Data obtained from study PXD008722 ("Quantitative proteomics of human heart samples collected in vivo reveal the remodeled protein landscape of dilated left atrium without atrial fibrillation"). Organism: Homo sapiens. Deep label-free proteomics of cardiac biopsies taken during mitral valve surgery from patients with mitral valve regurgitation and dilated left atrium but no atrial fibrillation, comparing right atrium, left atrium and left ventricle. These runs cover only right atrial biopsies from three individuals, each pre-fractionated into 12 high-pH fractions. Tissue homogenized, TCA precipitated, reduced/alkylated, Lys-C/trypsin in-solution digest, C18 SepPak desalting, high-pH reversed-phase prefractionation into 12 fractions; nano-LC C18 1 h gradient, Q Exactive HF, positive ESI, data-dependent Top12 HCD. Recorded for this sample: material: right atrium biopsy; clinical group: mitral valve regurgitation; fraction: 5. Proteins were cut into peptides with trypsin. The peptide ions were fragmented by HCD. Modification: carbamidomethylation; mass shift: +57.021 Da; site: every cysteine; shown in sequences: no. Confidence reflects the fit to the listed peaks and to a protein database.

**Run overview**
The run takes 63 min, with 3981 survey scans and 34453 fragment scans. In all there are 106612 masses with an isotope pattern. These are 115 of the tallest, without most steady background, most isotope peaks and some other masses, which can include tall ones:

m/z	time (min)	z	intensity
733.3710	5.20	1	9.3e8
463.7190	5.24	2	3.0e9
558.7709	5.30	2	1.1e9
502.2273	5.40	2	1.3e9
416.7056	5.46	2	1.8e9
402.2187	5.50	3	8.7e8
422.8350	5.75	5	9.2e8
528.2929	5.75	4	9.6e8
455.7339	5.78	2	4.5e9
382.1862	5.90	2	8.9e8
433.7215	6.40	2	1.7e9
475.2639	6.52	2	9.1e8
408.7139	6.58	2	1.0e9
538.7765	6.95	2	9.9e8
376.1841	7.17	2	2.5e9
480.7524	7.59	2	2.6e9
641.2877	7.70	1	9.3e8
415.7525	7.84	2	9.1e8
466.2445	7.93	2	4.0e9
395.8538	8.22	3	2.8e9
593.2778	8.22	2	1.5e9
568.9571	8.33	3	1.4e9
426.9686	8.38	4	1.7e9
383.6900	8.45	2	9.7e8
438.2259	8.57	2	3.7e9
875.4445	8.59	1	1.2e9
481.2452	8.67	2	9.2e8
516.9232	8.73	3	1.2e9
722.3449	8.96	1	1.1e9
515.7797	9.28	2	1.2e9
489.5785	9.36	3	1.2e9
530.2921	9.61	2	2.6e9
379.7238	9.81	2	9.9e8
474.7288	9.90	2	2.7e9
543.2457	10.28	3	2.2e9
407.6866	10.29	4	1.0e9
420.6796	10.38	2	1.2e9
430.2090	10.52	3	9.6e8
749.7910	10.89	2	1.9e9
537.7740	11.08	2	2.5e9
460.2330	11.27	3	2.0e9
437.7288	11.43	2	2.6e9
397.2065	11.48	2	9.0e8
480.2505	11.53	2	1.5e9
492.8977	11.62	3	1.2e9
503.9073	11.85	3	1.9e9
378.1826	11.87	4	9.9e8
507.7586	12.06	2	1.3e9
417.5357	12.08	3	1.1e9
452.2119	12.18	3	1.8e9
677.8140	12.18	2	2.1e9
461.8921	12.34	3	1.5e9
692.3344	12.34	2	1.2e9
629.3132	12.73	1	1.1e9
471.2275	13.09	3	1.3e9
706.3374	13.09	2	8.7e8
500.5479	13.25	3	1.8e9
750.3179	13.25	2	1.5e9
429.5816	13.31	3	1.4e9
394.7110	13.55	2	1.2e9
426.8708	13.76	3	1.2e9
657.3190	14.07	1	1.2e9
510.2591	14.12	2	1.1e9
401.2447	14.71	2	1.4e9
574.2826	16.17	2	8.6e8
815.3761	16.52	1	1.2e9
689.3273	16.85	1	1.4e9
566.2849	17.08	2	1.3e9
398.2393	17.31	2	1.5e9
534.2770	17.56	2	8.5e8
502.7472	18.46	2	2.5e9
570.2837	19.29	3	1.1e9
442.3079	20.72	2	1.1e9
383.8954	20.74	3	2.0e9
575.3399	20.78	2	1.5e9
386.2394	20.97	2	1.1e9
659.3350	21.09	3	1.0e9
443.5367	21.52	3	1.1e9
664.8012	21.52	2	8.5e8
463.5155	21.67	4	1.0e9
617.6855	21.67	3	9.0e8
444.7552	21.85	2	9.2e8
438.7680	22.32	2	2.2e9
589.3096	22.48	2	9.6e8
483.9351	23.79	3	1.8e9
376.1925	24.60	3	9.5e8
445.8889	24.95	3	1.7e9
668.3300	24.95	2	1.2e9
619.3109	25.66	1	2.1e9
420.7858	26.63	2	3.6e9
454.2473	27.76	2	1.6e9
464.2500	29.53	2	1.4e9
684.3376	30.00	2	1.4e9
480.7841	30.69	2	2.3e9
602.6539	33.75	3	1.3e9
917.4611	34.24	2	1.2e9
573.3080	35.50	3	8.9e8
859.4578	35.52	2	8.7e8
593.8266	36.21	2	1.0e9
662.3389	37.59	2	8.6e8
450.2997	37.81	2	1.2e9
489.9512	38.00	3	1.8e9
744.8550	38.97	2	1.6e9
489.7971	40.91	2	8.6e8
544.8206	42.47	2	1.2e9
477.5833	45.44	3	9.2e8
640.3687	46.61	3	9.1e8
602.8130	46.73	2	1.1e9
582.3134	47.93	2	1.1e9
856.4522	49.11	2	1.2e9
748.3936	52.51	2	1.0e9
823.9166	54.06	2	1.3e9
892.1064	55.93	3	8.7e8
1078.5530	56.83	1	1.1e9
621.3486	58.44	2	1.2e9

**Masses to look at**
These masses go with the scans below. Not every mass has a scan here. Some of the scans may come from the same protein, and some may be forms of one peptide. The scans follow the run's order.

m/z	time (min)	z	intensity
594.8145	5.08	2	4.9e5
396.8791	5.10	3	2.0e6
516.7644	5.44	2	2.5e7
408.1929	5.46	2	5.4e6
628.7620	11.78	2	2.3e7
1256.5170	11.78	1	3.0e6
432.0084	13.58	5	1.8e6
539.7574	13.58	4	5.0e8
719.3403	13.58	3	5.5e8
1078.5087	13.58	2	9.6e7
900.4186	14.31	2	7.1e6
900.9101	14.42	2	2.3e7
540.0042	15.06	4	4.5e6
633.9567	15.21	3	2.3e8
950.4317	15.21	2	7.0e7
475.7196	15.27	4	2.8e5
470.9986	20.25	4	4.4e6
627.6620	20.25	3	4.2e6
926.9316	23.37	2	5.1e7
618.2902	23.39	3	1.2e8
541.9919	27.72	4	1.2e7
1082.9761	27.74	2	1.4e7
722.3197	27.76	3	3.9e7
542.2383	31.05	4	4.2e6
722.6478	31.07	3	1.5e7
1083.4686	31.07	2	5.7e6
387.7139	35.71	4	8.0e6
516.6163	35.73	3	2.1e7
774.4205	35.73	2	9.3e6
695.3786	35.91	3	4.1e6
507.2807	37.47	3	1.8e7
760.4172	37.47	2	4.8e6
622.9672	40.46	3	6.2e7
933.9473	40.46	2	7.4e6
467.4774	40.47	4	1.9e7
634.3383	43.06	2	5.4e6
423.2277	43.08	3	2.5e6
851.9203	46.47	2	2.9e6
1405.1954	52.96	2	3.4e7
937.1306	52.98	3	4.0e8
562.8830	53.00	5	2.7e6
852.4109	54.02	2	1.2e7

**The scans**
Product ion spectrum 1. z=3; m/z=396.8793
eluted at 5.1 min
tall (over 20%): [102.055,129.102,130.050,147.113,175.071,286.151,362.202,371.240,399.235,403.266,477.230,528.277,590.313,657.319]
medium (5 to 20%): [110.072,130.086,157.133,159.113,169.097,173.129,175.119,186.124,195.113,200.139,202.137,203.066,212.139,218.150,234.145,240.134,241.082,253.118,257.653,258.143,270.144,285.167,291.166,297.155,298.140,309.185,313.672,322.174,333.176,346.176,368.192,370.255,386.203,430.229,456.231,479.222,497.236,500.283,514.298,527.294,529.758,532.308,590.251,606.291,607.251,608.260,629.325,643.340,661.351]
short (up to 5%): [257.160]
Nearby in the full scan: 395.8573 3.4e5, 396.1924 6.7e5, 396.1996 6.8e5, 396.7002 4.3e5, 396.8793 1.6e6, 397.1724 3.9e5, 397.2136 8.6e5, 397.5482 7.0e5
Annotation:
- 147.113: y1
- 218.150: y2
- 403.266: y4
- 202.137: y4 2+
- 532.308: y5
- 661.351: y6
- 286.151: b2
- 399.235: b3
- 528.277: b4
- 657.319: b5
- 129.102: y1-H2O
- 130.086: y1-NH3
- 200.139: y2-H2O
- 514.298: y5-H2O
- 257.653: y5-H2O 2+
- 258.143: y5-NH3 2+
- 643.340: y6-H2O
- 322.174: y6-H2O 2+
- 371.240: a3
- 500.283: a4
- 629.325: a5
- 186.124: internal GK
- 257.160: internal GKA
- 386.203: internal EGKA
- 102.055: Imm-E
Putative peptide: RQ(deam)LEEEGKAK
Confidence: confident
From: Myosin-6 (MYH6, P13533)

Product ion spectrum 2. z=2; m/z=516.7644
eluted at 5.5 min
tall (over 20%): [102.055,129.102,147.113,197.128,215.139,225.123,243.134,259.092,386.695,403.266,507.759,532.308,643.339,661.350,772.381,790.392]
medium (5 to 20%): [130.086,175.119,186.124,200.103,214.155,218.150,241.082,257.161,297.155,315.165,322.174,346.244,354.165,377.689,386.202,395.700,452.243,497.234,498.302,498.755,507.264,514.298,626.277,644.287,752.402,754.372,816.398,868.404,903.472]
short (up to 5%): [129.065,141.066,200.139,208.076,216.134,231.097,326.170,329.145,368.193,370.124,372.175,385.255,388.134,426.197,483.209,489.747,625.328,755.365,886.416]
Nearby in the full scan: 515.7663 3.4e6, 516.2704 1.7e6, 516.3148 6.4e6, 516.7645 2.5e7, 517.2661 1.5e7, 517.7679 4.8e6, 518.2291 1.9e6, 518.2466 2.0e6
Compared with scan 1, this peptide measures about 156.10 Da lighter. Shared peaks include that scan's y1, y2, y4, y5 and y6. Shifted by that mass: scan 1's b3 to 243.134 (b2 here), b4 to 372.175 (b3 here).
Annotation:
- 147.113: y1
- 218.150: y2
- 346.244: y3
- 403.266: y4
- 532.308: y5
- 661.350: y6
- 790.392: y7
- 395.700: y7 2+
- 903.472: y8
- 452.243: y8 2+
- 243.134: b2
- 372.175: b3
- 886.416: b8
- 129.102: y1-H2O
- 130.086: y1-NH3
- 200.139: y2-H2O
- 385.255: y4-H2O
- 514.298: y5-H2O
- 643.339: y6-H2O
- 322.174: y6-H2O 2+
- 772.381: y7-H2O
- 386.695: y7-H2O 2+
- 225.123: b2-H2O
- 354.165: b3-H2O
- 483.209: b4-H2O
- 868.404: b8-H2O
- 102.055: a1
- 215.139: a2
- 507.759: p-H2O 2+
- 186.124: internal GK
- 231.097: internal EE-CO
- 241.082: internal EE-H2O
- 257.161: internal GKA
- 259.092: internal EE
- 297.155: internal EGK-H2O
- 315.165: internal EGK
- 370.124: internal EEE-H2O
- 386.202: internal EGKA
- 388.134: internal EEE
Putative peptide: Q(deam)LEEEGKAK
Confidence: confident
From: Myosin-6 (MYH6, P13533)

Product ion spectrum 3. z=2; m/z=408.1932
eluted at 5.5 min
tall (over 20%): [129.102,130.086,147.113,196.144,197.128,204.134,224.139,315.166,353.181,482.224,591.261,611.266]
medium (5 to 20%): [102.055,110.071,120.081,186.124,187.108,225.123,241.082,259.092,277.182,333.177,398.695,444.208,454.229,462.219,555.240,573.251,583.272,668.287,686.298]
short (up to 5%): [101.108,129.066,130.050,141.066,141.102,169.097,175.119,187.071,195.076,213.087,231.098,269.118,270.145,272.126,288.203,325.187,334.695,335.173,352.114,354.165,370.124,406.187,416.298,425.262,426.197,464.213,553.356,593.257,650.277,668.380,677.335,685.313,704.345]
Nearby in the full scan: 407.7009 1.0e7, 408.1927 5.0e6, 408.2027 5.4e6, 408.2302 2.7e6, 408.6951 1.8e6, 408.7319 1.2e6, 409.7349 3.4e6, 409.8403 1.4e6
Annotation:
- 147.113: y1
- 204.134: y2
- 333.177: y3
- 462.219: y4
- 591.261: y5
- 704.345: y6
- 225.123: b2
- 354.165: b3
- 129.102: y1-H2O
- 130.086: y1-NH3
- 186.124: y2-H2O
- 187.108: y2-NH3
- 315.166: y3-H2O
- 444.208: y4-H2O
- 573.251: y5-H2O
- 197.128: a2
- 101.108: Imm-K
- 102.055: Imm-E
Putative peptide: (pyro)-QLEEEGK
Confidence: confident
From: Myosin-6 (MYH6, P13533) (or a close relative)

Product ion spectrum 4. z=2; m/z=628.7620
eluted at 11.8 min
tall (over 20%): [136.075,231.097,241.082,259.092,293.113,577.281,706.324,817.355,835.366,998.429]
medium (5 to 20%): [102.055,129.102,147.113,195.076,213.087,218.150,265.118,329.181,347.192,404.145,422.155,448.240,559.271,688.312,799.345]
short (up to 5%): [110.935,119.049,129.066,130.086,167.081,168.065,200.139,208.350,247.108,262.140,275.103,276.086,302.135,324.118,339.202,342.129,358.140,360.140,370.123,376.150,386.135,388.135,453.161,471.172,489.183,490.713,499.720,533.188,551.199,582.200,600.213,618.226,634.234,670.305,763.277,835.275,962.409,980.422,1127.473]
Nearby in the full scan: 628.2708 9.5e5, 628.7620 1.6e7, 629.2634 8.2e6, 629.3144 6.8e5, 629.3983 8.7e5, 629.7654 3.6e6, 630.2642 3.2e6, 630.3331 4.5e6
Annotation:
- 147.113: y1
- 218.150: y2
- 347.192: y3
- 448.240: y4
- 577.281: y5
- 706.324: y6
- 835.366: y7
- 998.429: y8
- 499.720: y8 2+
- 1127.473: y9
- 259.092: b2
- 422.155: b3
- 551.199: b4
- 129.102: y1-H2O
- 130.086: y1-NH3
- 200.139: y2-H2O
- 329.181: y3-H2O
- 559.271: y5-H2O
- 688.312: y6-H2O
- 817.355: y7-H2O
- 980.422: y8-H2O
- 490.713: y8-H2O 2+
- 241.082: b2-H2O
- 404.145: b3-H2O
- 533.188: b4-H2O
- 102.055: a1
- 231.097: a2
- 265.118: internal Q(deam)Y-CO
- 293.113: internal Q(deam)Y
- 302.135: internal TEA
- 342.129: internal EET-H2O
- 360.140: internal EET
- 370.123: internal EEE-H2O
- 388.135: internal EEE
- 489.183: internal EEET
- 136.075: Imm-Y
Putative peptide: EQ(deam)YEEETEAK
Confidence: confident
From: Myosin-6 (MYH6, P13533) (or a close relative)

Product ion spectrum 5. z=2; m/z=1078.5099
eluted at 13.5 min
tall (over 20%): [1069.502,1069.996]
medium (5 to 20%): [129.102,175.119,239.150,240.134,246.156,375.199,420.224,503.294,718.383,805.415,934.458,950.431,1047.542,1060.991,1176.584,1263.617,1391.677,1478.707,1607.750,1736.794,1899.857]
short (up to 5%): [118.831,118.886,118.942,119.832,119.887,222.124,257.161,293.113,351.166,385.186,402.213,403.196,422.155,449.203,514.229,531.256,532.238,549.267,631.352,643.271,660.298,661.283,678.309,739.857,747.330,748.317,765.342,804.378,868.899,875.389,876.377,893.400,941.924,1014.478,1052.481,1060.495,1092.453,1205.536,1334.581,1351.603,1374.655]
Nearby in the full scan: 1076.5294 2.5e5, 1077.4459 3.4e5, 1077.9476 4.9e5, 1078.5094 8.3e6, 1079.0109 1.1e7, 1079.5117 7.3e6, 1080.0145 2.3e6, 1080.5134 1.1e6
Annotation:
- 175.119: y1
- 246.156: y2
- 375.199: y3
- 503.294: y4
- 631.352: y5
- 718.383: y6
- 805.415: y7
- 934.458: y8
- 1047.542: y9
- 1176.584: y10
- 1263.617: y11
- 1391.677: y12
- 1478.707: y13
- 739.857: y13 2+
- 1607.750: y14
- 804.378: y14 2+
- 1736.794: y15
- 868.899: y15 2+
- 1899.857: y16
- 950.431: y16 2+
- 1014.478: y17 2+
- 257.161: b2
- 420.224: b3
- 549.267: b4
- 678.309: b5
- 765.342: b6
- 893.400: b7
- 1351.603: b11
- 1374.655: y12-NH3
- 941.924: y16-NH3 2+
- 239.150: b2-H2O
- 240.134: b2-NH3
- 402.213: b3-H2O
- 403.196: b3-NH3
- 531.256: b4-H2O
- 532.238: b4-NH3
- 660.298: b5-H2O
- 661.283: b5-NH3
- 747.330: b6-H2O
- 748.317: b6-NH3
- 875.389: b7-H2O
- 876.377: b7-NH3
- 1092.453: b9-NH3
- 1205.536: b10-NH3
- 1334.581: b11-NH3
- 1069.502: p-H2O 2+
- 1069.996: p-NH3 2+
- 293.113: internal YE
- 422.155: internal YEE
Putative peptide: QKYEESQSELESSQKEAR
Confidence: confident
From: Myosin-6 (MYH6, P13533) (or a close relative)

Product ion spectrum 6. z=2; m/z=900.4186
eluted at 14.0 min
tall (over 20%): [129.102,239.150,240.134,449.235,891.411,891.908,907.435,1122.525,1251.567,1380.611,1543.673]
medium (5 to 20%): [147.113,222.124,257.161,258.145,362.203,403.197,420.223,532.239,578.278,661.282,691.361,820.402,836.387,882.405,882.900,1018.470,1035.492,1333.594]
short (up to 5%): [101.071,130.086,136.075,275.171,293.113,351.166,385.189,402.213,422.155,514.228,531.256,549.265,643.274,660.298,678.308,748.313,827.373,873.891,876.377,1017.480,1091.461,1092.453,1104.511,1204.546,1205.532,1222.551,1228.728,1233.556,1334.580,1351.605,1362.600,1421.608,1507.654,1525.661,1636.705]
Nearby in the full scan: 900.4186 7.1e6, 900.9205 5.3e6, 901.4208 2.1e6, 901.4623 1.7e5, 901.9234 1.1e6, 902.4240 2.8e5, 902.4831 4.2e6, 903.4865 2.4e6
Relative to scan 5, this peptide measures about 356.18 Da lighter. The peaks in common include that scan's b2, b3, b4, b5 and b11. Moved by the same mass: that scan's y4 to 147.113 (y1 here), y5 to 275.171 (y2 here), y6 to 362.203 (y3 here), y7 to 449.235 (y4 here), y8 to 578.278 (y5 here).
Annotation:
- 147.113: y1
- 275.171: y2
- 362.203: y3
- 449.235: y4
- 578.278: y5
- 691.361: y6
- 820.402: y7
- 907.435: y8
- 1035.492: y9
- 1122.525: y10
- 1251.567: y11
- 1380.611: y12
- 1543.673: y13
- 836.387: y14 2+
- 257.161: b2
- 420.223: b3
- 549.265: b4
- 678.308: b5
- 1222.551: b10
- 1351.605: b11
- 1525.661: b13
- 129.102: y1-H2O
- 130.086: y1-NH3
- 258.145: y2-NH3
- 1017.480: y9-H2O
- 1018.470: y9-NH3
- 1104.511: y10-H2O
- 1233.556: y11-H2O
- 1362.600: y12-H2O
- 239.150: b2-H2O
- 240.134: b2-NH3
- 402.213: b3-H2O
- 403.197: b3-NH3
- 531.256: b4-H2O
- 532.239: b4-NH3
- 660.298: b5-H2O
- 661.282: b5-NH3
- 748.313: b6-NH3
- 876.377: b7-NH3
- 1091.461: b9-H2O
- 1092.453: b9-NH3
- 1204.546: b10-H2O
- 1205.532: b10-NH3
- 1333.594: b11-H2O
- 1334.580: b11-NH3
- 1421.608: b12-NH3
- 1507.654: b13-H2O
- 1636.705: b14-NH3
- 101.071: a1
- 891.411: p-H2O 2+
- 891.908: p-NH3 2+
- 293.113: internal YE
- 422.155: internal YEE
- 136.075: Imm-Y
Putative peptide: QKYEESQSELESSQK
Confidence: confident
From: Myosin-6 (MYH6, P13533) (or a close relative)

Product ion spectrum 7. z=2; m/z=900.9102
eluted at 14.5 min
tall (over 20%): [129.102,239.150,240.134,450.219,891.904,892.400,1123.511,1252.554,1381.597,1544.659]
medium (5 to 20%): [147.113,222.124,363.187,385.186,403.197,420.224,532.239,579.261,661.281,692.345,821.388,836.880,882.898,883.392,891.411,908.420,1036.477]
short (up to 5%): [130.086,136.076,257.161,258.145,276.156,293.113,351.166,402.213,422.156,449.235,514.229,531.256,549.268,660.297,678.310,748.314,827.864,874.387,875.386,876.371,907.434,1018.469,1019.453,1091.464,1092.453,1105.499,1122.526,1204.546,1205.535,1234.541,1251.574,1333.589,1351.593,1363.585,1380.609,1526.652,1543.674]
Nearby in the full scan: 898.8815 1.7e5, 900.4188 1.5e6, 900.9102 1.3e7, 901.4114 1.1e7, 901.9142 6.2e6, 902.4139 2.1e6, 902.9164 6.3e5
Relative to scan 6, the neutral mass is about 0.98 Da heavier. Shared peaks include that scan's b2, b3, b4, b5, b11 and y1. Moved by the same mass: that scan's y2 to 276.156, y3 to 363.187, y4 to 450.219, y5 to 579.261, y6 to 692.345.
Annotation:
- 147.113: y1
- 276.156: y2
- 363.187: y3
- 450.219: y4
- 579.261: y5
- 692.345: y6
- 821.388: y7
- 908.420: y8
- 1036.477: y9
- 1123.511: y10
- 1252.554: y11
- 1381.597: y12
- 1544.659: y13
- 836.880: y14 2+
- 257.161: b2
- 420.224: b3
- 549.268: b4
- 678.310: b5
- 1351.593: b11
- 827.864: b14 2+
- 129.102: y1-H2O
- 130.086: y1-NH3
- 258.145: y2-H2O
- 1018.469: y9-H2O
- 1019.453: y9-NH3
- 1105.499: y10-H2O
- 1234.541: y11-H2O
- 1363.585: y12-H2O
- 1526.652: y13-H2O
- 239.150: b2-H2O
- 240.134: b2-NH3
- 402.213: b3-H2O
- 403.197: b3-NH3
- 531.256: b4-H2O
- 532.239: b4-NH3
- 660.297: b5-H2O
- 661.281: b5-NH3
- 748.314: b6-NH3
- 875.386: b7-H2O
- 876.371: b7-NH3
- 1091.464: b9-H2O
- 1092.453: b9-NH3
- 1204.546: b10-H2O
- 1205.535: b10-NH3
- 1333.589: b11-H2O
- 891.904: p-H2O 2+
- 892.400: p-NH3 2+
- 293.113: internal YE
- 422.156: internal YEE
- 136.076: Imm-Y
Putative peptide: QKYEESQSELESSQ(deam)K
Confidence: confident
From: Myosin-6 (MYH6, P13533) (or a close relative)

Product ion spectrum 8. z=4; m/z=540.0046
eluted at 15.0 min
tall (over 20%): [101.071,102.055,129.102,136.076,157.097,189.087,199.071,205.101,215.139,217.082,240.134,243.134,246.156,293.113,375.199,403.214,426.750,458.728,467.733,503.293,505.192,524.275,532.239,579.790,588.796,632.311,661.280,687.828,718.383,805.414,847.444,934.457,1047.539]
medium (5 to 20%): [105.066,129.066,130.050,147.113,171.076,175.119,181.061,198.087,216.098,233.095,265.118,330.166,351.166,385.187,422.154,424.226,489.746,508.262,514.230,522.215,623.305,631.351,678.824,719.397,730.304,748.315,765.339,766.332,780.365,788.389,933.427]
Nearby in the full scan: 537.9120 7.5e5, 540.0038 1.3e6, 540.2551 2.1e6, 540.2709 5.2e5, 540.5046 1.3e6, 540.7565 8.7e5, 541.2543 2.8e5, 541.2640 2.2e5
Compared with scan 5, this peptide measures about 0.98 Da heavier. The peaks in common include scan 5's y2, y3, y4, y5, y6, y7, y8 and y9. Moved by the same mass: scan 5's b6 to 766.332.
Annotation:
- 175.119: y1
- 246.156: y2
- 375.199: y3
- 503.293: y4
- 631.351: y5
- 718.383: y6
- 240.134: y6 3+
- 805.414: y7
- 403.214: y7 2+
- 934.457: y8
- 467.733: y8 2+
- 1047.539: y9
- 524.275: y9 2+
- 588.796: y10 2+
- 632.311: y11 2+
- 766.332: b6
- 788.389: y7-NH3
- 458.728: y8-H2O 2+
- 579.790: y10-H2O 2+
- 623.305: y11-H2O 2+
- 687.828: y12-NH3 2+
- 532.239: b4-H2O
- 661.280: b5-H2O
- 748.315: b6-H2O
- 102.055: a1
- 189.087: internal ES-CO
- 198.087: internal SQ-H2O
- 199.071: internal ES-H2O
- 215.139: internal EL-CO
- 216.098: internal SQ
- 217.082: internal ES
- 243.134: internal EL
- 265.118: internal YE-CO
- 293.113: internal YE
- 330.166: internal SEL
- 422.154: internal YEE
- 101.071: Imm-Q
- 136.076: Imm-Y
Putative peptide: Q(deam)KYEESQSELESSQKEAR
Confidence: leaning
Also possible: QKYEESQ(deam)SELESSQKEAR - doubtful
From: Myosin-6 (MYH6, P13533) (or a close relative)

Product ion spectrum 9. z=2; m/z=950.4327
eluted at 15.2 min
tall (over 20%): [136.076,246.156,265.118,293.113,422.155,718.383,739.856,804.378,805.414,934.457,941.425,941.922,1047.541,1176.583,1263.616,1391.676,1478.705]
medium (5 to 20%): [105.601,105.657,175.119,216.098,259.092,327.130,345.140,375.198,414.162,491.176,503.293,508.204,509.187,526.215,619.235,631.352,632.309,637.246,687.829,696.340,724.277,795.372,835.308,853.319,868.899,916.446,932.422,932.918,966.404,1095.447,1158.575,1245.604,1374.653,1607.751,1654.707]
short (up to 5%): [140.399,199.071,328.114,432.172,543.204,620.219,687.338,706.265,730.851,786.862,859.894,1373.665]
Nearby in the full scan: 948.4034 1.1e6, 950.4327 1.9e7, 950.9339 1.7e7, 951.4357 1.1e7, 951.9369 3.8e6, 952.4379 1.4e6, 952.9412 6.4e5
Against scan 5, the neutral mass is about 256.15 Da lighter. The peaks in common include scan 5's y10, y11, y12, y13, y13 2+, y14, y14 2+ and y15 2+. Shifted by that mass: that scan's b4 to 293.113 (b2 here), b5 to 422.155 (b3 here), b6 to 509.187 (b4 here), b7 to 637.246 (b5 here), b11 to 1095.447 (b9 here).
Annotation:
- 175.119: y1
- 246.156: y2
- 375.198: y3
- 503.293: y4
- 631.352: y5
- 718.383: y6
- 805.414: y7
- 934.457: y8
- 1047.541: y9
- 1176.583: y10
- 1263.616: y11
- 632.309: y11 2+
- 1391.676: y12
- 696.340: y12 2+
- 1478.705: y13
- 739.856: y13 2+
- 1607.751: y14
- 804.378: y14 2+
- 868.899: y15 2+
- 293.113: b2
- 422.155: b3
- 509.187: b4
- 637.246: b5
- 724.277: b6
- 853.319: b7
- 966.404: b8
- 1095.447: b9
- 1654.707: b14
- 916.446: y8-H2O
- 1158.575: y10-H2O
- 1245.604: y11-H2O
- 1373.665: y12-H2O
- 1374.653: y12-NH3
- 687.338: y12-H2O 2+
- 687.829: y12-NH3 2+
- 730.851: y13-H2O 2+
- 795.372: y14-H2O 2+
- 859.894: y15-H2O 2+
- 491.176: b4-H2O
- 619.235: b5-H2O
- 620.219: b5-NH3
- 706.265: b6-H2O
- 835.308: b7-H2O
- 265.118: a2
- 941.425: p-H2O 2+
- 941.922: p-NH3 2+
- 216.098: internal SQ
- 259.092: internal EE
- 327.130: internal ESQ-H2O
- 345.140: internal ESQ
- 432.172: internal ESQS
- 136.076: Imm-Y
Putative peptide: YEESQSELESSQKEAR
Confidence: confident
From: Myosin-6 (MYH6, P13533) (or a close relative)

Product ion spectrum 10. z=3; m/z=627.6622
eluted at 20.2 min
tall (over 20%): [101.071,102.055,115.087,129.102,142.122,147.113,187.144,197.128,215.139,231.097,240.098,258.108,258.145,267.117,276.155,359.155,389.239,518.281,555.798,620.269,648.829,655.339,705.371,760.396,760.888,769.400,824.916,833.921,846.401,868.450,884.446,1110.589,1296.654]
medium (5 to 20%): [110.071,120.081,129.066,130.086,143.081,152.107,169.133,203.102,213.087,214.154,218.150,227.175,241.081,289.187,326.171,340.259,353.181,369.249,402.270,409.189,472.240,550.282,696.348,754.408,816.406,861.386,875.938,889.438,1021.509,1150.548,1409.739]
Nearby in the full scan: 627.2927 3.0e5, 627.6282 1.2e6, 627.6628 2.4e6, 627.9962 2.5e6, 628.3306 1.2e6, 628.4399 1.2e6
Annotation:
- 147.113: y1
- 276.155: y2
- 389.239: y3
- 518.281: y4
- 655.339: y5
- 754.408: y6
- 868.450: y7
- 1110.589: y10
- 555.798: y10 2+
- 1296.654: y12
- 648.829: y12 2+
- 1409.739: y13
- 705.371: y13 2+
- 769.400: y14 2+
- 833.921: y15 2+
- 884.446: y16 2+
- 215.139: b2
- 472.240: b4
- 129.102: y1-H2O
- 130.086: y1-NH3
- 258.145: y2-H2O
- 760.396: y14-H2O 2+
- 760.888: y14-NH3 2+
- 824.916: y15-H2O 2+
- 875.938: y16-NH3 2+
- 197.128: b2-H2O
- 326.171: b3-H2O
- 187.144: a2
- 203.102: internal TE-CO
- 213.087: internal TE-H2O
- 231.097: internal TE
- 240.098: internal EQ-H2O
- 258.108: internal EQ
- 359.155: internal TEQ
- 101.071: Imm-Q
- 102.055: Imm-E
- 110.071: Imm-H
Putative peptide: LTEQLGEGGKNVHELEK
Confidence: confident
From: Myosin-6 (MYH6, P13533)

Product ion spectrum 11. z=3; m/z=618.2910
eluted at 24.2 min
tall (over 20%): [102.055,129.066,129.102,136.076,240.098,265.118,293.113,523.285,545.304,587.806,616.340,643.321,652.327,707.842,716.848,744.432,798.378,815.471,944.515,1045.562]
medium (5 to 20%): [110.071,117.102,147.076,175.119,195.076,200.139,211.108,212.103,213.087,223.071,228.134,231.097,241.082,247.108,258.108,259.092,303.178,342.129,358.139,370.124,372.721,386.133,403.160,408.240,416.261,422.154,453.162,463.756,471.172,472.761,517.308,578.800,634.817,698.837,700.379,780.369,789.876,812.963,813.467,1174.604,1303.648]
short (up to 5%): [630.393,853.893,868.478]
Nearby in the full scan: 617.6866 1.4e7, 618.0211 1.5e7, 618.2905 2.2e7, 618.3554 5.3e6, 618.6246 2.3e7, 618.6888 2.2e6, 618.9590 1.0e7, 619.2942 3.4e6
Annotation:
- 175.119: y1
- 303.178: y2
- 416.261: y3
- 545.304: y4
- 616.340: y5
- 744.432: y6
- 372.721: y6 2+
- 815.471: y7
- 408.240: y7 2+
- 944.515: y8
- 472.761: y8 2+
- 1045.562: y9
- 523.285: y9 2+
- 1174.604: y10
- 587.806: y10 2+
- 1303.648: y11
- 652.327: y11 2+
- 716.848: y12 2+
- 798.378: y13 2+
- 258.108: b2
- 463.756: y8-H2O 2+
- 578.800: y10-H2O 2+
- 643.321: y11-H2O 2+
- 707.842: y12-H2O 2+
- 853.893: y14-NH3 2+
- 240.098: b2-H2O
- 241.082: b2-NH3
- 403.160: b3-H2O
- 102.055: a1
- 200.139: internal AK
- 213.087: internal ET-H2O
- 231.097: internal ET
- 259.092: internal EE
- 265.118: internal YE-CO
- 293.113: internal YE
- 422.154: internal YEE
- 136.076: Imm-Y
Putative peptide: EQYEEETEAKAELQR
Confidence: confident
From: Myosin-6 (MYH6, P13533) (or a close relative)

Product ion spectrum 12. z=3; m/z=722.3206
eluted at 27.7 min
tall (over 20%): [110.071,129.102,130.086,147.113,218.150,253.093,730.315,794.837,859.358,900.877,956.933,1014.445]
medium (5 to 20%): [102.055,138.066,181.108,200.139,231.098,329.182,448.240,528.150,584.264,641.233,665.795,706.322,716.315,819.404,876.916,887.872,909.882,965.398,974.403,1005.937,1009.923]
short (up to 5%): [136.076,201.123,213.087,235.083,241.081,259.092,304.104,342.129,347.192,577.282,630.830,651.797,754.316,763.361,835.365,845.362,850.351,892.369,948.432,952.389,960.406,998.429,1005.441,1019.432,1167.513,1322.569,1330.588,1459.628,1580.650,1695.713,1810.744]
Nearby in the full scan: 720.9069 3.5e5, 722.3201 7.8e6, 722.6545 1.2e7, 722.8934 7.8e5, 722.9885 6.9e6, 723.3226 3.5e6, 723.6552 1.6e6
Against scan 4, the neutral mass is about 908.43 Da heavier. The peaks in common include scan 4's y1, y2, y3, y4, y5, y6, y7 and y8. Shifted by that mass: that scan's b2 to 1167.513 (b9 here), b3 to 1330.588 (b10 here), b4 to 1459.628 (b11 here).
Annotation:
- 147.113: y1
- 218.150: y2
- 347.192: y3
- 448.240: y4
- 577.282: y5
- 706.322: y6
- 835.365: y7
- 998.429: y8
- 819.404: y13 2+
- 876.916: y14 2+
- 956.933: y15 2+
- 1014.445: y16 2+
- 253.093: b2
- 528.150: b4
- 641.233: b5
- 754.316: b6
- 1167.513: b9
- 584.264: b9 2+
- 1330.588: b10
- 665.795: b10 2+
- 1459.628: b11
- 730.315: b11 2+
- 794.837: b12 2+
- 859.358: b13 2+
- 909.882: b14 2+
- 974.403: b15 2+
- 1009.923: b16 2+
- 129.102: y1-H2O
- 130.086: y1-NH3
- 200.139: y2-H2O
- 201.123: y2-NH3
- 329.182: y3-H2O
- 1005.441: y16-H2O 2+
- 1005.937: y16-NH3 2+
- 235.083: b2-H2O
- 850.351: b13-H2O 2+
- 900.877: b14-H2O 2+
- 965.398: b15-H2O 2+
- 716.315: p-H2O 3+
- 213.087: internal ET-H2O
- 231.098: internal ET
- 241.081: internal EE-H2O
- 259.092: internal EE
- 102.055: Imm-E
- 110.071: Imm-H
- 136.076: Imm-Y
Putative peptide: HDCDLLREQYEEETEAK
Confidence: confident
From: Myosin-6 (MYH6, P13533) (or a close relative)

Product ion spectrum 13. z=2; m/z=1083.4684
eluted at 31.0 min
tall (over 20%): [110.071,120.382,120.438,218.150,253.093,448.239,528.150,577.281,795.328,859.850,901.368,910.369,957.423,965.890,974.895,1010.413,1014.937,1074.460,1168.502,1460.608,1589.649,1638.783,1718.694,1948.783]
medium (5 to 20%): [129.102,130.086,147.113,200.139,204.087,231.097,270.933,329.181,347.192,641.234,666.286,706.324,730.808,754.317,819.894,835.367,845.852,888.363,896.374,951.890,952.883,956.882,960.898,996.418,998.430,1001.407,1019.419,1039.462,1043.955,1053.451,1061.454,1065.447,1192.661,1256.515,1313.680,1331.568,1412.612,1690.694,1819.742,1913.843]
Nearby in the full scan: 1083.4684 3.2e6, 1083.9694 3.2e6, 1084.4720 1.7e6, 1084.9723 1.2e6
Compared with scan 12, this peptide measures about 0.98 Da heavier. Recurring here: scan 12's y1, y2, y3, y4, y5, y6, y7 and y8. Shifted by that mass, divided by the ion's charge: that scan's b9 to 1168.502, b10 to 1331.568, b10 2+ to 666.286, b11 to 1460.608, b11 2+ to 730.808.
Annotation:
- 147.113: y1
- 218.150: y2
- 347.192: y3
- 448.239: y4
- 577.281: y5
- 706.324: y6
- 835.367: y7
- 998.430: y8
- 1256.515: y10
- 1412.612: y11
- 1638.783: y13
- 819.894: y13 2+
- 1913.843: y15
- 957.423: y15 2+
- 1014.937: y16 2+
- 253.093: b2
- 528.150: b4
- 641.234: b5
- 754.317: b6
- 1039.462: b8
- 1168.502: b9
- 1331.568: b10
- 666.286: b10 2+
- 1460.608: b11
- 730.808: b11 2+
- 1589.649: b12
- 795.328: b12 2+
- 1718.694: b13
- 859.850: b13 2+
- 1819.742: b14
- 910.369: b14 2+
- 1948.783: b15
- 974.895: b15 2+
- 1010.413: b16 2+
- 129.102: y1-H2O
- 130.086: y1-NH3
- 200.139: y2-H2O
- 329.181: y3-H2O
- 901.368: b14-H2O 2+
- 965.890: b15-H2O 2+
- 1001.407: b16-H2O 2+
- 1690.694: a13
- 1074.460: p-H2O 2+
- 231.097: internal ET
- 110.071: Imm-H
Putative peptide: HDCDLLREQ(deam)YEEETEAK
Confidence: confident
From: Myosin-6 (MYH6, P13533) (or a close relative)

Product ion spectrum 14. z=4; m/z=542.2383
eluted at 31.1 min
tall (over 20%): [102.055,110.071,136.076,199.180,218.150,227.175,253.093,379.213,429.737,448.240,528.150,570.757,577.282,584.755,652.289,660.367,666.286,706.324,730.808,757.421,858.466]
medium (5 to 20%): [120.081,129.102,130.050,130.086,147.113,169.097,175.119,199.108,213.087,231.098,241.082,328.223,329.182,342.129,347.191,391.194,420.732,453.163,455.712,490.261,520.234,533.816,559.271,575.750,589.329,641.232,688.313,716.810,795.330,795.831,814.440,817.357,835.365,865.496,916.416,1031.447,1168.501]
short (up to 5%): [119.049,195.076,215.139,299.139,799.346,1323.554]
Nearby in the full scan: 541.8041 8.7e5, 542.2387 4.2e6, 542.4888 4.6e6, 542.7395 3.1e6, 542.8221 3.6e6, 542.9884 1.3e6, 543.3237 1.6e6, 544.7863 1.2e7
The same neutral mass as scan 13, in a different charge state and at about the same time. The peaks in common include that scan's b12 2+, y1, y2, y3, y4, y5, y6 and y7.
Annotation:
- 147.113: y1
- 218.150: y2
- 347.191: y3
- 448.240: y4
- 577.282: y5
- 706.324: y6
- 835.365: y7
- 253.093: b2
- 528.150: b4
- 641.232: b5
- 455.712: b7 2+
- 520.234: b8 2+
- 1168.501: b9
- 584.755: b9 2+
- 666.286: b10 2+
- 730.808: b11 2+
- 795.330: b12 2+
- 129.102: y1-H2O
- 130.086: y1-NH3
- 329.182: y3-H2O
- 559.271: y5-H2O
- 688.313: y6-H2O
- 817.357: y7-H2O
- 575.750: b9-H2O 2+
- 199.180: internal LL-CO
- 213.087: internal ET-H2O
- 227.175: internal LL
- 231.098: internal ET
- 102.055: Imm-E
- 110.071: Imm-H
- 136.076: Imm-Y
- 795.831: b12 2+ 13C
Putative peptide: HDCDLLREQ(deam)YEEETEAK
Confidence: confident
From: Myosin-6 (MYH6, P13533) (or a close relative)

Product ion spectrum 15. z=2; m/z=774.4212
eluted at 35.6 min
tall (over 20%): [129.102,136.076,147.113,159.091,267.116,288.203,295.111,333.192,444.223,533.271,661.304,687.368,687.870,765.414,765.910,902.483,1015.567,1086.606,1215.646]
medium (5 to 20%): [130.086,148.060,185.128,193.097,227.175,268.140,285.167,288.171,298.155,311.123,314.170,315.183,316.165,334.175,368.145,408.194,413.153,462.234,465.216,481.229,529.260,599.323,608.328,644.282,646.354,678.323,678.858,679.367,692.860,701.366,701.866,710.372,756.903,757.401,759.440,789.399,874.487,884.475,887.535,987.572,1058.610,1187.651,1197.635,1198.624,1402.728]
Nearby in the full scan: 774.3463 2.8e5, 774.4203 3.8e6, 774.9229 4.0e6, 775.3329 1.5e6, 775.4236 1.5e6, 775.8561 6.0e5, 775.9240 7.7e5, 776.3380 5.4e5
Annotation:
- 147.113: y1
- 333.192: y2
- 462.234: y3
- 533.271: y4
- 646.354: y5
- 759.440: y6
- 887.535: y7
- 285.167: b2
- 661.304: b5
- 789.399: b6
- 902.483: b7
- 1015.567: b8
- 1086.606: b9
- 1215.646: b10
- 608.328: b10 2+
- 701.366: b11 2+
- 129.102: y1-H2O
- 130.086: y1-NH3
- 315.183: y2-H2O
- 316.165: y2-NH3
- 444.223: y3-H2O
- 268.140: b2-NH3
- 644.282: b5-NH3
- 884.475: b7-H2O
- 1197.635: b10-H2O
- 1198.624: b10-NH3
- 599.323: b10-H2O 2+
- 692.860: b11-NH3 2+
- 874.487: a7
- 987.572: a8
- 1058.610: a9
- 1187.651: a10
- 765.414: p-H2O 2+
- 765.910: p-NH3 2+
- 185.128: internal LA
- 227.175: internal IL
- 314.170: internal LAE
- 159.091: Imm-W
- 701.866: b11 2+ 13C
Putative peptide: QRNFDKILAEWK
Confidence: confident
From: Myosin-6 (MYH6, P13533) (or a close relative)

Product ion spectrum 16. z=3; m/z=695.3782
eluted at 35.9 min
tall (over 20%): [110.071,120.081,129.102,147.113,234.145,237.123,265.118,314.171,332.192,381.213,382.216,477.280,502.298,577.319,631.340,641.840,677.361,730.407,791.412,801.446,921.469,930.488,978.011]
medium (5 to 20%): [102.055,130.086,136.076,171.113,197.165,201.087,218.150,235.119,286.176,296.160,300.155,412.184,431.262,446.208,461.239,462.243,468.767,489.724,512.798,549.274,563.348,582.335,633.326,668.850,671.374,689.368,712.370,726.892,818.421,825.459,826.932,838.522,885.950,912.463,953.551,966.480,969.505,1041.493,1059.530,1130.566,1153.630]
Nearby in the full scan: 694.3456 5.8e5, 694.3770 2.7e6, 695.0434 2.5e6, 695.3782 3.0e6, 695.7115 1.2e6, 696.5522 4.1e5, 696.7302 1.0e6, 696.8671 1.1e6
Annotation:
- 147.113: y1
- 218.150: y2
- 332.192: y3
- 431.262: y4
- 502.298: y5
- 631.340: y6
- 730.407: y7
- 801.446: y8
- 930.488: y9
- 1059.530: y10
- 1130.566: y11
- 885.950: y16 2+
- 921.469: y17 2+
- 978.011: y18 2+
- 838.522: b7
- 953.551: b8
- 477.280: b8 2+
- 512.798: b9 2+
- 1153.630: b10
- 577.319: b10 2+
- 641.840: b11 2+
- 677.361: b12 2+
- 726.892: b13 2+
- 791.412: b14 2+
- 826.932: b15 2+
- 129.102: y1-H2O
- 130.086: y1-NH3
- 969.505: y18-NH3 2+
- 468.767: b8-NH3 2+
- 633.326: b11-NH3 2+
- 668.850: b12-NH3 2+
- 818.421: b15-NH3 2+
- 689.368: p-NH3 3+
- 171.113: internal AV
- 201.087: internal AE
- 300.155: internal EAV
- 102.055: Imm-E
Putative peptide: KLAQRLQDAEEAVEAVNAK isolated at M+1
Confidence: confident
From: Myosin-6 (MYH6, P13533)

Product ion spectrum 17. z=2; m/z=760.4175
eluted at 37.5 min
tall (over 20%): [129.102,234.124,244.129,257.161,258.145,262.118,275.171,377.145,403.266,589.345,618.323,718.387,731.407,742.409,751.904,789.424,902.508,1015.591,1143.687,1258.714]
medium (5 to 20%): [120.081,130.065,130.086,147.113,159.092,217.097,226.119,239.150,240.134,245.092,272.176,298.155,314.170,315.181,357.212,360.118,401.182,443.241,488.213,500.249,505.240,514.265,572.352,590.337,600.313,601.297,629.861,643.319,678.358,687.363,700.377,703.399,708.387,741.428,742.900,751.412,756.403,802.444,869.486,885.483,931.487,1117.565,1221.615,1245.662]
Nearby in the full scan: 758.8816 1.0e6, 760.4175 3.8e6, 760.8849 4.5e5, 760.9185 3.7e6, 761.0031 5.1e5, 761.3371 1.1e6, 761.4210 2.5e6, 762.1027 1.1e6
Annotation:
- 147.113: y1
- 275.171: y2
- 403.266: y3
- 589.345: y4
- 718.387: y5
- 789.424: y6
- 902.508: y7
- 1015.591: y8
- 1143.687: y9
- 572.352: y9 2+
- 1258.714: y10
- 629.861: y10 2+
- 703.399: y11 2+
- 262.118: b2
- 377.145: b3
- 505.240: b4
- 618.323: b5
- 731.407: b6
- 802.444: b7
- 931.487: b8
- 1117.565: b9
- 1245.662: b10
- 687.363: b11 2+
- 129.102: y1-H2O
- 130.086: y1-NH3
- 257.161: y2-H2O
- 258.145: y2-NH3
- 700.377: y5-H2O
- 885.483: y7-NH3
- 443.241: y7-NH3 2+
- 245.092: b2-NH3
- 360.118: b3-NH3
- 488.213: b4-NH3
- 600.313: b5-H2O
- 601.297: b5-NH3
- 678.358: b11-H2O 2+
- 234.124: a2
- 751.412: p-H2O 2+
- 751.904: p-NH3 2+
- 244.129: internal DK
- 314.170: internal LAE
- 315.181: internal WK
- 357.212: internal DKI
- 500.249: internal LAEW
- 120.081: Imm-F
- 159.092: Imm-W
Putative peptide: NFDKILAEWKQK
Confidence: confident
From: Myosin-6 (MYH6, P13533) (or a close relative)

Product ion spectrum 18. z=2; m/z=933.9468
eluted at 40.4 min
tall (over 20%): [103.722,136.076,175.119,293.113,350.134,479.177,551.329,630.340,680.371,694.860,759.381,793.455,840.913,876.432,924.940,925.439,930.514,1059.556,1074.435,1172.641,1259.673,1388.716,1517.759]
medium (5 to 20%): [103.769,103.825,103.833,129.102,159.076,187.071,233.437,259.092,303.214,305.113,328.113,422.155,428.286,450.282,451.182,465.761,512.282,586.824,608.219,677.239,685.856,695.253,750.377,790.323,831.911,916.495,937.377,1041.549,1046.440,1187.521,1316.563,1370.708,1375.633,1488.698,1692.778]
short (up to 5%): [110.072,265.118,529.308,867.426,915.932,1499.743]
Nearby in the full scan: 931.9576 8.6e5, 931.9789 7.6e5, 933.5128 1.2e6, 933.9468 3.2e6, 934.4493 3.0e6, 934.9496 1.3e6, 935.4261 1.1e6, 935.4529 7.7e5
Annotation:
- 175.119: y1
- 303.214: y2
- 450.282: y3
- 551.329: y4
- 680.371: y5
- 793.455: y6
- 930.514: y7
- 465.761: y7 2+
- 1059.556: y8
- 1172.641: y9
- 586.824: y9 2+
- 1259.673: y10
- 630.340: y10 2+
- 1388.716: y11
- 694.860: y11 2+
- 1517.759: y12
- 759.381: y12 2+
- 840.913: y13 2+
- 876.432: y14 2+
- 187.071: b2
- 350.134: b3
- 479.177: b4
- 608.219: b5
- 695.253: b6
- 937.377: b8
- 1074.435: b9
- 1187.521: b10
- 1316.563: b11
- 1692.778: b14
- 1041.549: y8-H2O
- 1370.708: y11-H2O
- 685.856: y11-H2O 2+
- 1499.743: y12-H2O
- 750.377: y12-H2O 2+
- 831.911: y13-H2O 2+
- 867.426: y14-H2O 2+
- 677.239: b6-H2O
- 790.323: b7-H2O
- 159.076: a2
- 451.182: a4
- 1046.440: a9
- 924.940: p-H2O 2+
- 925.439: p-NH3 2+
- 259.092: internal EE
- 265.118: internal YE-CO
- 293.113: internal YE
- 422.155: internal YEE
- 110.072: Imm-H
- 136.076: Imm-Y
Putative peptide: N(deam)AYEESLEHLETFKR
Confidence: confident
From: Myosin-6 (MYH6, P13533) (or a close relative)

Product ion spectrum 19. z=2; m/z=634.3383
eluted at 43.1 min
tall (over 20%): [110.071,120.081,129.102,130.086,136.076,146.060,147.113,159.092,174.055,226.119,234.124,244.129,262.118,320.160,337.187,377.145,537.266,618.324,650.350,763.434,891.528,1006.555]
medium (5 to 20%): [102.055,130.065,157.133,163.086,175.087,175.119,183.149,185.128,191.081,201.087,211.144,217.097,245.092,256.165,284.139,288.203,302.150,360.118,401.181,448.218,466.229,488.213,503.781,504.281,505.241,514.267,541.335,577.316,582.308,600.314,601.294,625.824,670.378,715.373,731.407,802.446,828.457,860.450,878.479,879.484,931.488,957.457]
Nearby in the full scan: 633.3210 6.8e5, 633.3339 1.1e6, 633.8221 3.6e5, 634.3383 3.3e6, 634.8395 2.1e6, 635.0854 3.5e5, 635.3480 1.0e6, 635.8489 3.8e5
Against scan 17, this peptide measures about 252.16 Da lighter. The peaks in common include that scan's b2, b3, b4, b5, b6, b7, b8 and y1. Moved by the same mass: that scan's y4 to 337.187 (y2 here), y5 to 466.229 (y3 here), y6 to 537.266 (y4 here), y7 to 650.350 (y5 here), y8 to 763.434 (y6 here).
Annotation:
- 147.113: y1
- 337.187: y2
- 466.229: y3
- 537.266: y4
- 650.350: y5
- 763.434: y6
- 891.528: y7
- 1006.555: y8
- 503.781: y8 2+
- 577.316: y9 2+
- 262.118: b2
- 377.145: b3
- 505.241: b4
- 618.324: b5
- 731.407: b6
- 802.446: b7
- 931.488: b8
- 129.102: y1-H2O
- 130.086: y1-NH3
- 320.160: y2-NH3
- 448.218: y3-H2O
- 245.092: b2-NH3
- 360.118: b3-NH3
- 488.213: b4-NH3
- 600.314: b5-H2O
- 601.294: b5-NH3
- 234.124: a2
- 625.824: p-NH3 2+
- 157.133: internal LA-CO
- 185.128: internal LA
- 201.087: internal AE
- 244.129: internal DK
- 504.281: internal FDKI
- 102.055: Imm-E
- 120.081: Imm-F
- 159.092: Imm-W
Putative peptide: NFDKILAEW(kyn)K
Confidence: fairly confident
From: Myosin-6 (MYH6, P13533) (or a close relative)

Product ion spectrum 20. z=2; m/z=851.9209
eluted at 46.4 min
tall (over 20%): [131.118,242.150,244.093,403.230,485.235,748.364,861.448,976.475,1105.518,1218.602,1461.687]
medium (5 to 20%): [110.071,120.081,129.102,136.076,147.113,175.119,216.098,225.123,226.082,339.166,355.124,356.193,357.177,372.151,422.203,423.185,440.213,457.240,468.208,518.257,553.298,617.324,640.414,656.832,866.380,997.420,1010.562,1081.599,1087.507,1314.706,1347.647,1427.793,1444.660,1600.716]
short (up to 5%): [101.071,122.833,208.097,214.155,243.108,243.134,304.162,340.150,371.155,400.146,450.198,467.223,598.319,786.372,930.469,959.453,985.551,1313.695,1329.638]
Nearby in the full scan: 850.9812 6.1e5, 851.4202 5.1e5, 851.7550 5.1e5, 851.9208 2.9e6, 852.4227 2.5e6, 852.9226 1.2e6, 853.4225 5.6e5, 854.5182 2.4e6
Annotation:
- 175.119: y1
- 304.162: y2
- 403.230: y3
- 518.257: y4
- 617.324: y5
- 748.364: y6
- 861.448: y7
- 976.475: y8
- 1105.518: y9
- 1218.602: y10
- 1347.647: y11
- 1461.687: y12
- 242.150: b2
- 356.193: b3
- 485.235: b4
- 598.319: b5
- 959.453: y8-NH3
- 1087.507: y9-H2O
- 1329.638: y11-H2O
- 1444.660: y12-NH3
- 786.372: y13-H2O 2+
- 225.123: b2-NH3
- 339.166: b3-NH3
- 467.223: b4-H2O
- 468.208: b4-NH3
- 214.155: a2
- 457.240: a4
- 216.098: internal NE-CO
- 226.082: internal NE-H2O
- 243.108: internal QN
- 243.134: internal EI
- 244.093: internal NE
- 357.177: internal NEI
- 372.151: internal QNE
- 101.071: Imm-Q
Putative peptide: LQNEIEDLMVDVER
Confidence: confident
From: Myosin-6 (MYH6, P13533) (or a close relative)

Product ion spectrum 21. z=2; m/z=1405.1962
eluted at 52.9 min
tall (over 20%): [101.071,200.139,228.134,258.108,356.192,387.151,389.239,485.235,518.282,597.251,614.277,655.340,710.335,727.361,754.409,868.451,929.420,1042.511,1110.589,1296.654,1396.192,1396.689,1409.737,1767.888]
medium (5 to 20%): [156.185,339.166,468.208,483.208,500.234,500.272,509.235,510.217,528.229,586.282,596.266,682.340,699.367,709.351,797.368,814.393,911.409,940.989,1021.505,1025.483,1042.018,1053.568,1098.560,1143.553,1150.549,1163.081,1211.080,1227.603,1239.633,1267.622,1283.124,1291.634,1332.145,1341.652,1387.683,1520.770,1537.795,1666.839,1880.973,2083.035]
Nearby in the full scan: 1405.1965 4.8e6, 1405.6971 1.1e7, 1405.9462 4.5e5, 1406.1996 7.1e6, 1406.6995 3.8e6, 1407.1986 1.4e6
Compared with scan 10, the neutral mass is about 928.41 Da heavier. Shared peaks include that scan's y3, y4, y5, y6, y7, y10, y12 and y13. Shifted by that mass: that scan's b2 to 1143.553 (b10 here).
Annotation:
- 389.239: y3
- 518.282: y4
- 655.340: y5
- 754.409: y6
- 868.451: y7
- 1053.568: y9
- 1110.589: y10
- 1239.633: y11
- 1296.654: y12
- 1409.737: y13
- 1537.795: y14
- 1666.839: y15
- 1767.888: y16
- 1880.973: y17
- 940.989: y17 2+
- 2083.035: y19
- 1042.018: y19 2+
- 1098.560: y20 2+
- 1163.081: y21 2+
- 1227.603: y22 2+
- 1291.634: y23 2+
- 228.134: b2
- 356.192: b3
- 485.235: b4
- 614.277: b5
- 727.361: b6
- 814.393: b7
- 929.420: b8
- 1042.511: b9
- 1143.553: b10
- 1211.080: b22 2+
- 1267.622: b23 2+
- 1332.145: b24 2+
- 500.272: y4-H2O
- 1520.770: y14-NH3
- 1283.124: y23-NH3 2+
- 339.166: b3-NH3
- 468.208: b4-NH3
- 596.266: b5-H2O
- 597.251: b5-NH3
- 709.351: b6-H2O
- 710.335: b6-NH3
- 797.368: b7-NH3
- 911.409: b8-H2O
- 1025.483: b9-NH3
- 200.139: a2
- 586.282: a5
- 699.367: a6
- 1396.192: p-H2O 2+
- 1396.689: p-NH3 2+
- 258.108: internal QE
- 387.151: internal QEE
- 500.234: internal LQEE
- 509.235: internal HELE
- 101.071: Imm-Q
Putative peptide: NLQEEISDLTEQLGEGGKNVHELEK
Confidence: confident
From: Myosin-6 (MYH6, P13533)

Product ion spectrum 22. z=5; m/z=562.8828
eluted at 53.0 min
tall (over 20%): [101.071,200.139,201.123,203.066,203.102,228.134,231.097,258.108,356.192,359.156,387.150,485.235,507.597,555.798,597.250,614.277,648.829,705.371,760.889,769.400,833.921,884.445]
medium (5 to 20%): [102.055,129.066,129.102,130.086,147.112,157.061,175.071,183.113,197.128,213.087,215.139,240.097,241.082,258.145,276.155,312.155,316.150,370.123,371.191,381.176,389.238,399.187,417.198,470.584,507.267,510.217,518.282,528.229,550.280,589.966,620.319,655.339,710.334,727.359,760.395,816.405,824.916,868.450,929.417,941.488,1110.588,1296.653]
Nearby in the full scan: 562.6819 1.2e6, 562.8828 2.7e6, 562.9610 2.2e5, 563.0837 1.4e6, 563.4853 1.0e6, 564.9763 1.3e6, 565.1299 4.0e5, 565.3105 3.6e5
Annotation:
- 147.112: y1
- 276.155: y2
- 389.238: y3
- 518.282: y4
- 655.339: y5
- 868.450: y7
- 1110.588: y10
- 555.798: y10 2+
- 620.319: y11 2+
- 1296.653: y12
- 648.829: y12 2+
- 705.371: y13 2+
- 470.584: y13 3+
- 769.400: y14 2+
- 833.921: y15 2+
- 884.445: y16 2+
- 589.966: y16 3+
- 228.134: b2
- 356.192: b3
- 485.235: b4
- 614.277: b5
- 727.359: b6
- 929.417: b8
- 129.102: y1-H2O
- 130.086: y1-NH3
- 258.145: y2-H2O
- 760.395: y14-H2O 2+
- 760.889: y14-NH3 2+
- 824.916: y15-H2O 2+
- 597.250: b5-NH3
- 710.334: b6-NH3
- 200.139: a2
- 175.071: internal SD-CO
- 183.113: internal IS-H2O
- 197.128: internal LT-H2O
- 201.123: internal IS
- 203.066: internal SD
- 203.102: internal TE-CO
- 213.087: internal TE-H2O
- 215.139: internal LT
- 231.097: internal TE
- 240.097: internal QE-H2O
- 258.108: internal QE
- 316.150: internal ISD
- 359.156: internal TEQ
- 371.191: internal LQE
- 387.150: internal QEE
- 417.198: internal SDLT
- 101.071: Imm-Q
- 102.055: Imm-E
Putative peptide: NLQEEISDLTEQLGEGGKNVHELEK isolated at M+1
Confidence: confident
From: Myosin-6 (MYH6, P13533)

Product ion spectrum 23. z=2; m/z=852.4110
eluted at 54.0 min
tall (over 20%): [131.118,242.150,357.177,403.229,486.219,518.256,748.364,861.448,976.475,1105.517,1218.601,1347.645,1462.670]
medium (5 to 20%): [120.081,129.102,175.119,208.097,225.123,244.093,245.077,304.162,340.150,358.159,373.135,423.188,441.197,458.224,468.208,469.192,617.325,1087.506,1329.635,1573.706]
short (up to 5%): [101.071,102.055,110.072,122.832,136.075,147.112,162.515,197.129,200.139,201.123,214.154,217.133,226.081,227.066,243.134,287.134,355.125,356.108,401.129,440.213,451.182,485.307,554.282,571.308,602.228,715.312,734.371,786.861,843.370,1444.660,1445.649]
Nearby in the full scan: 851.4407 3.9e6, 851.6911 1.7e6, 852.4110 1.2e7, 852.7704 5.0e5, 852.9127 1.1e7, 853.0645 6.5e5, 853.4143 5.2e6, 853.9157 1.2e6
Relative to scan 20, this peptide measures about 0.98 Da heavier. Shared peaks include scan 20's y4, y5, y6, y7, y8, y9, y10 and y11. Moved by the same mass: that scan's b3 to 357.177, b4 to 486.219, y12 to 1462.670.
Annotation:
- 175.119: y1
- 304.162: y2
- 403.229: y3
- 518.256: y4
- 617.325: y5
- 748.364: y6
- 861.448: y7
- 976.475: y8
- 1105.517: y9
- 1218.601: y10
- 1347.645: y11
- 1462.670: y12
- 242.150: b2
- 357.177: b3
- 486.219: b4
- 843.370: b7
- 287.134: y2-NH3
- 1329.635: y11-H2O
- 1444.660: y12-H2O
- 1445.649: y12-NH3
- 1573.706: y13-NH3
- 786.861: y13-H2O 2+
- 225.123: b2-NH3
- 340.150: b3-NH3
- 468.208: b4-H2O
- 469.192: b4-NH3
- 214.154: a2
- 458.224: a4
- 227.066: internal N(deam)E-H2O
- 243.134: internal EI
- 244.093: internal QN(deam)
- 245.077: internal N(deam)E
- 355.125: internal QN(deam)E-H2O
- 358.159: internal N(deam)EI
- 373.135: internal QN(deam)E
- 101.071: Imm-Q
- 102.055: Imm-E
Putative peptide: LQN(deam)EIEDLMVDVER
Confidence: confident
From: Myosin-6 (MYH6, P13533) (or a close relative)

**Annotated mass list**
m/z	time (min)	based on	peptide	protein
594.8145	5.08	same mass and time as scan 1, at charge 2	RQ(deam)LEEEGKAK	MYH6
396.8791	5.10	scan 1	RQ(deam)LEEEGKAK	MYH6
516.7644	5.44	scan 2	Q(deam)LEEEGKAK	MYH6
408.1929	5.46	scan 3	(pyro)-QLEEEGK	MYH6 (or a close relative)
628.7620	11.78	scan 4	EQ(deam)YEEETEAK	MYH6 (or a close relative)
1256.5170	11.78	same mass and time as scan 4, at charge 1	EQ(deam)YEEETEAK	MYH6 (or a close relative)
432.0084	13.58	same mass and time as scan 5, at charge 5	QKYEESQSELESSQKEAR	MYH6 (or a close relative)
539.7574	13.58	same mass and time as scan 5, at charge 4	QKYEESQSELESSQKEAR	MYH6 (or a close relative)
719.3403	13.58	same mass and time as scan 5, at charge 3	QKYEESQSELESSQKEAR	MYH6 (or a close relative)
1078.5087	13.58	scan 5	QKYEESQSELESSQKEAR	MYH6 (or a close relative)
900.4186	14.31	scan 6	QKYEESQSELESSQK	MYH6 (or a close relative)
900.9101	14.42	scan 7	QKYEESQSELESSQ(deam)K	MYH6 (or a close relative)
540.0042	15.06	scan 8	Q(deam)KYEESQSELESSQKEAR (site uncertain)	MYH6 (or a close relative)
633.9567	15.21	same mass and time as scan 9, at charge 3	YEESQSELESSQKEAR	MYH6 (or a close relative)
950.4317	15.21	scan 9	YEESQSELESSQKEAR	MYH6 (or a close relative)
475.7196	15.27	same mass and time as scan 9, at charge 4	YEESQSELESSQKEAR	MYH6 (or a close relative)
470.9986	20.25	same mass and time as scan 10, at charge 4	LTEQLGEGGKNVHELEK	MYH6
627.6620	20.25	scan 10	LTEQLGEGGKNVHELEK	MYH6
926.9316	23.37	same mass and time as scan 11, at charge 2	EQYEEETEAKAELQR	MYH6 (or a close relative)
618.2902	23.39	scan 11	EQYEEETEAKAELQR	MYH6 (or a close relative)
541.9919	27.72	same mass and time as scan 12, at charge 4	HDCDLLREQYEEETEAK	MYH6 (or a close relative)
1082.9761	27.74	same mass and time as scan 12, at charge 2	HDCDLLREQYEEETEAK	MYH6 (or a close relative)
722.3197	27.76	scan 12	HDCDLLREQYEEETEAK	MYH6 (or a close relative)
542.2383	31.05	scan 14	HDCDLLREQ(deam)YEEETEAK	MYH6 (or a close relative)
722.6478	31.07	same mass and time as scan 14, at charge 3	HDCDLLREQ(deam)YEEETEAK	MYH6 (or a close relative)
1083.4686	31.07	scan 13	HDCDLLREQ(deam)YEEETEAK	MYH6 (or a close relative)
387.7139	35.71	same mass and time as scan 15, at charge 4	QRNFDKILAEWK	MYH6 (or a close relative)
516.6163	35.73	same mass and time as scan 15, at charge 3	QRNFDKILAEWK	MYH6 (or a close relative)
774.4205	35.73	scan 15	QRNFDKILAEWK	MYH6 (or a close relative)
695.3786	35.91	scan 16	KLAQRLQDAEEAVEAVNAK isolated at M+1	MYH6
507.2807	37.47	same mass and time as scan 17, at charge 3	NFDKILAEWKQK	MYH6 (or a close relative)
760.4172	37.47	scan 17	NFDKILAEWKQK	MYH6 (or a close relative)
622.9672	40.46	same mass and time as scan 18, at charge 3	N(deam)AYEESLEHLETFKR	MYH6 (or a close relative)
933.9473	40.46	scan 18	N(deam)AYEESLEHLETFKR	MYH6 (or a close relative)
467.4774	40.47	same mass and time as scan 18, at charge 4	N(deam)AYEESLEHLETFKR	MYH6 (or a close relative)
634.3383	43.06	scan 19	NFDKILAEW(kyn)K	MYH6 (or a close relative)
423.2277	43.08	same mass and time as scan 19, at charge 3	NFDKILAEW(kyn)K	MYH6 (or a close relative)
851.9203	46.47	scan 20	LQNEIEDLMVDVER	MYH6 (or a close relative)
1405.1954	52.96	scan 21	NLQEEISDLTEQLGEGGKNVHELEK	MYH6
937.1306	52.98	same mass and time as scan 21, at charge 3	NLQEEISDLTEQLGEGGKNVHELEK	MYH6
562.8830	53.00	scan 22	NLQEEISDLTEQLGEGGKNVHELEK isolated at M+1	MYH6
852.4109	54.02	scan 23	LQN(deam)EIEDLMVDVER	MYH6 (or a close relative)

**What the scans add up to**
- Scans 1, 2, 3, 4, 5, 6, 7, 8, 9, 10, 11, 12, 13, 14, 15, 16, 17, 18, 19, 20, 21, 22 and 23: 17 peptides of Myosin-6 (MYH6, P13533). These scans cover residues 1319-1328, 1340-1361, 1394-1412, 1423-1436, 1448-1477, 1488-1502 and 1506-1530 of its 1939 residues. 12 of the peptides could also come from a close relative.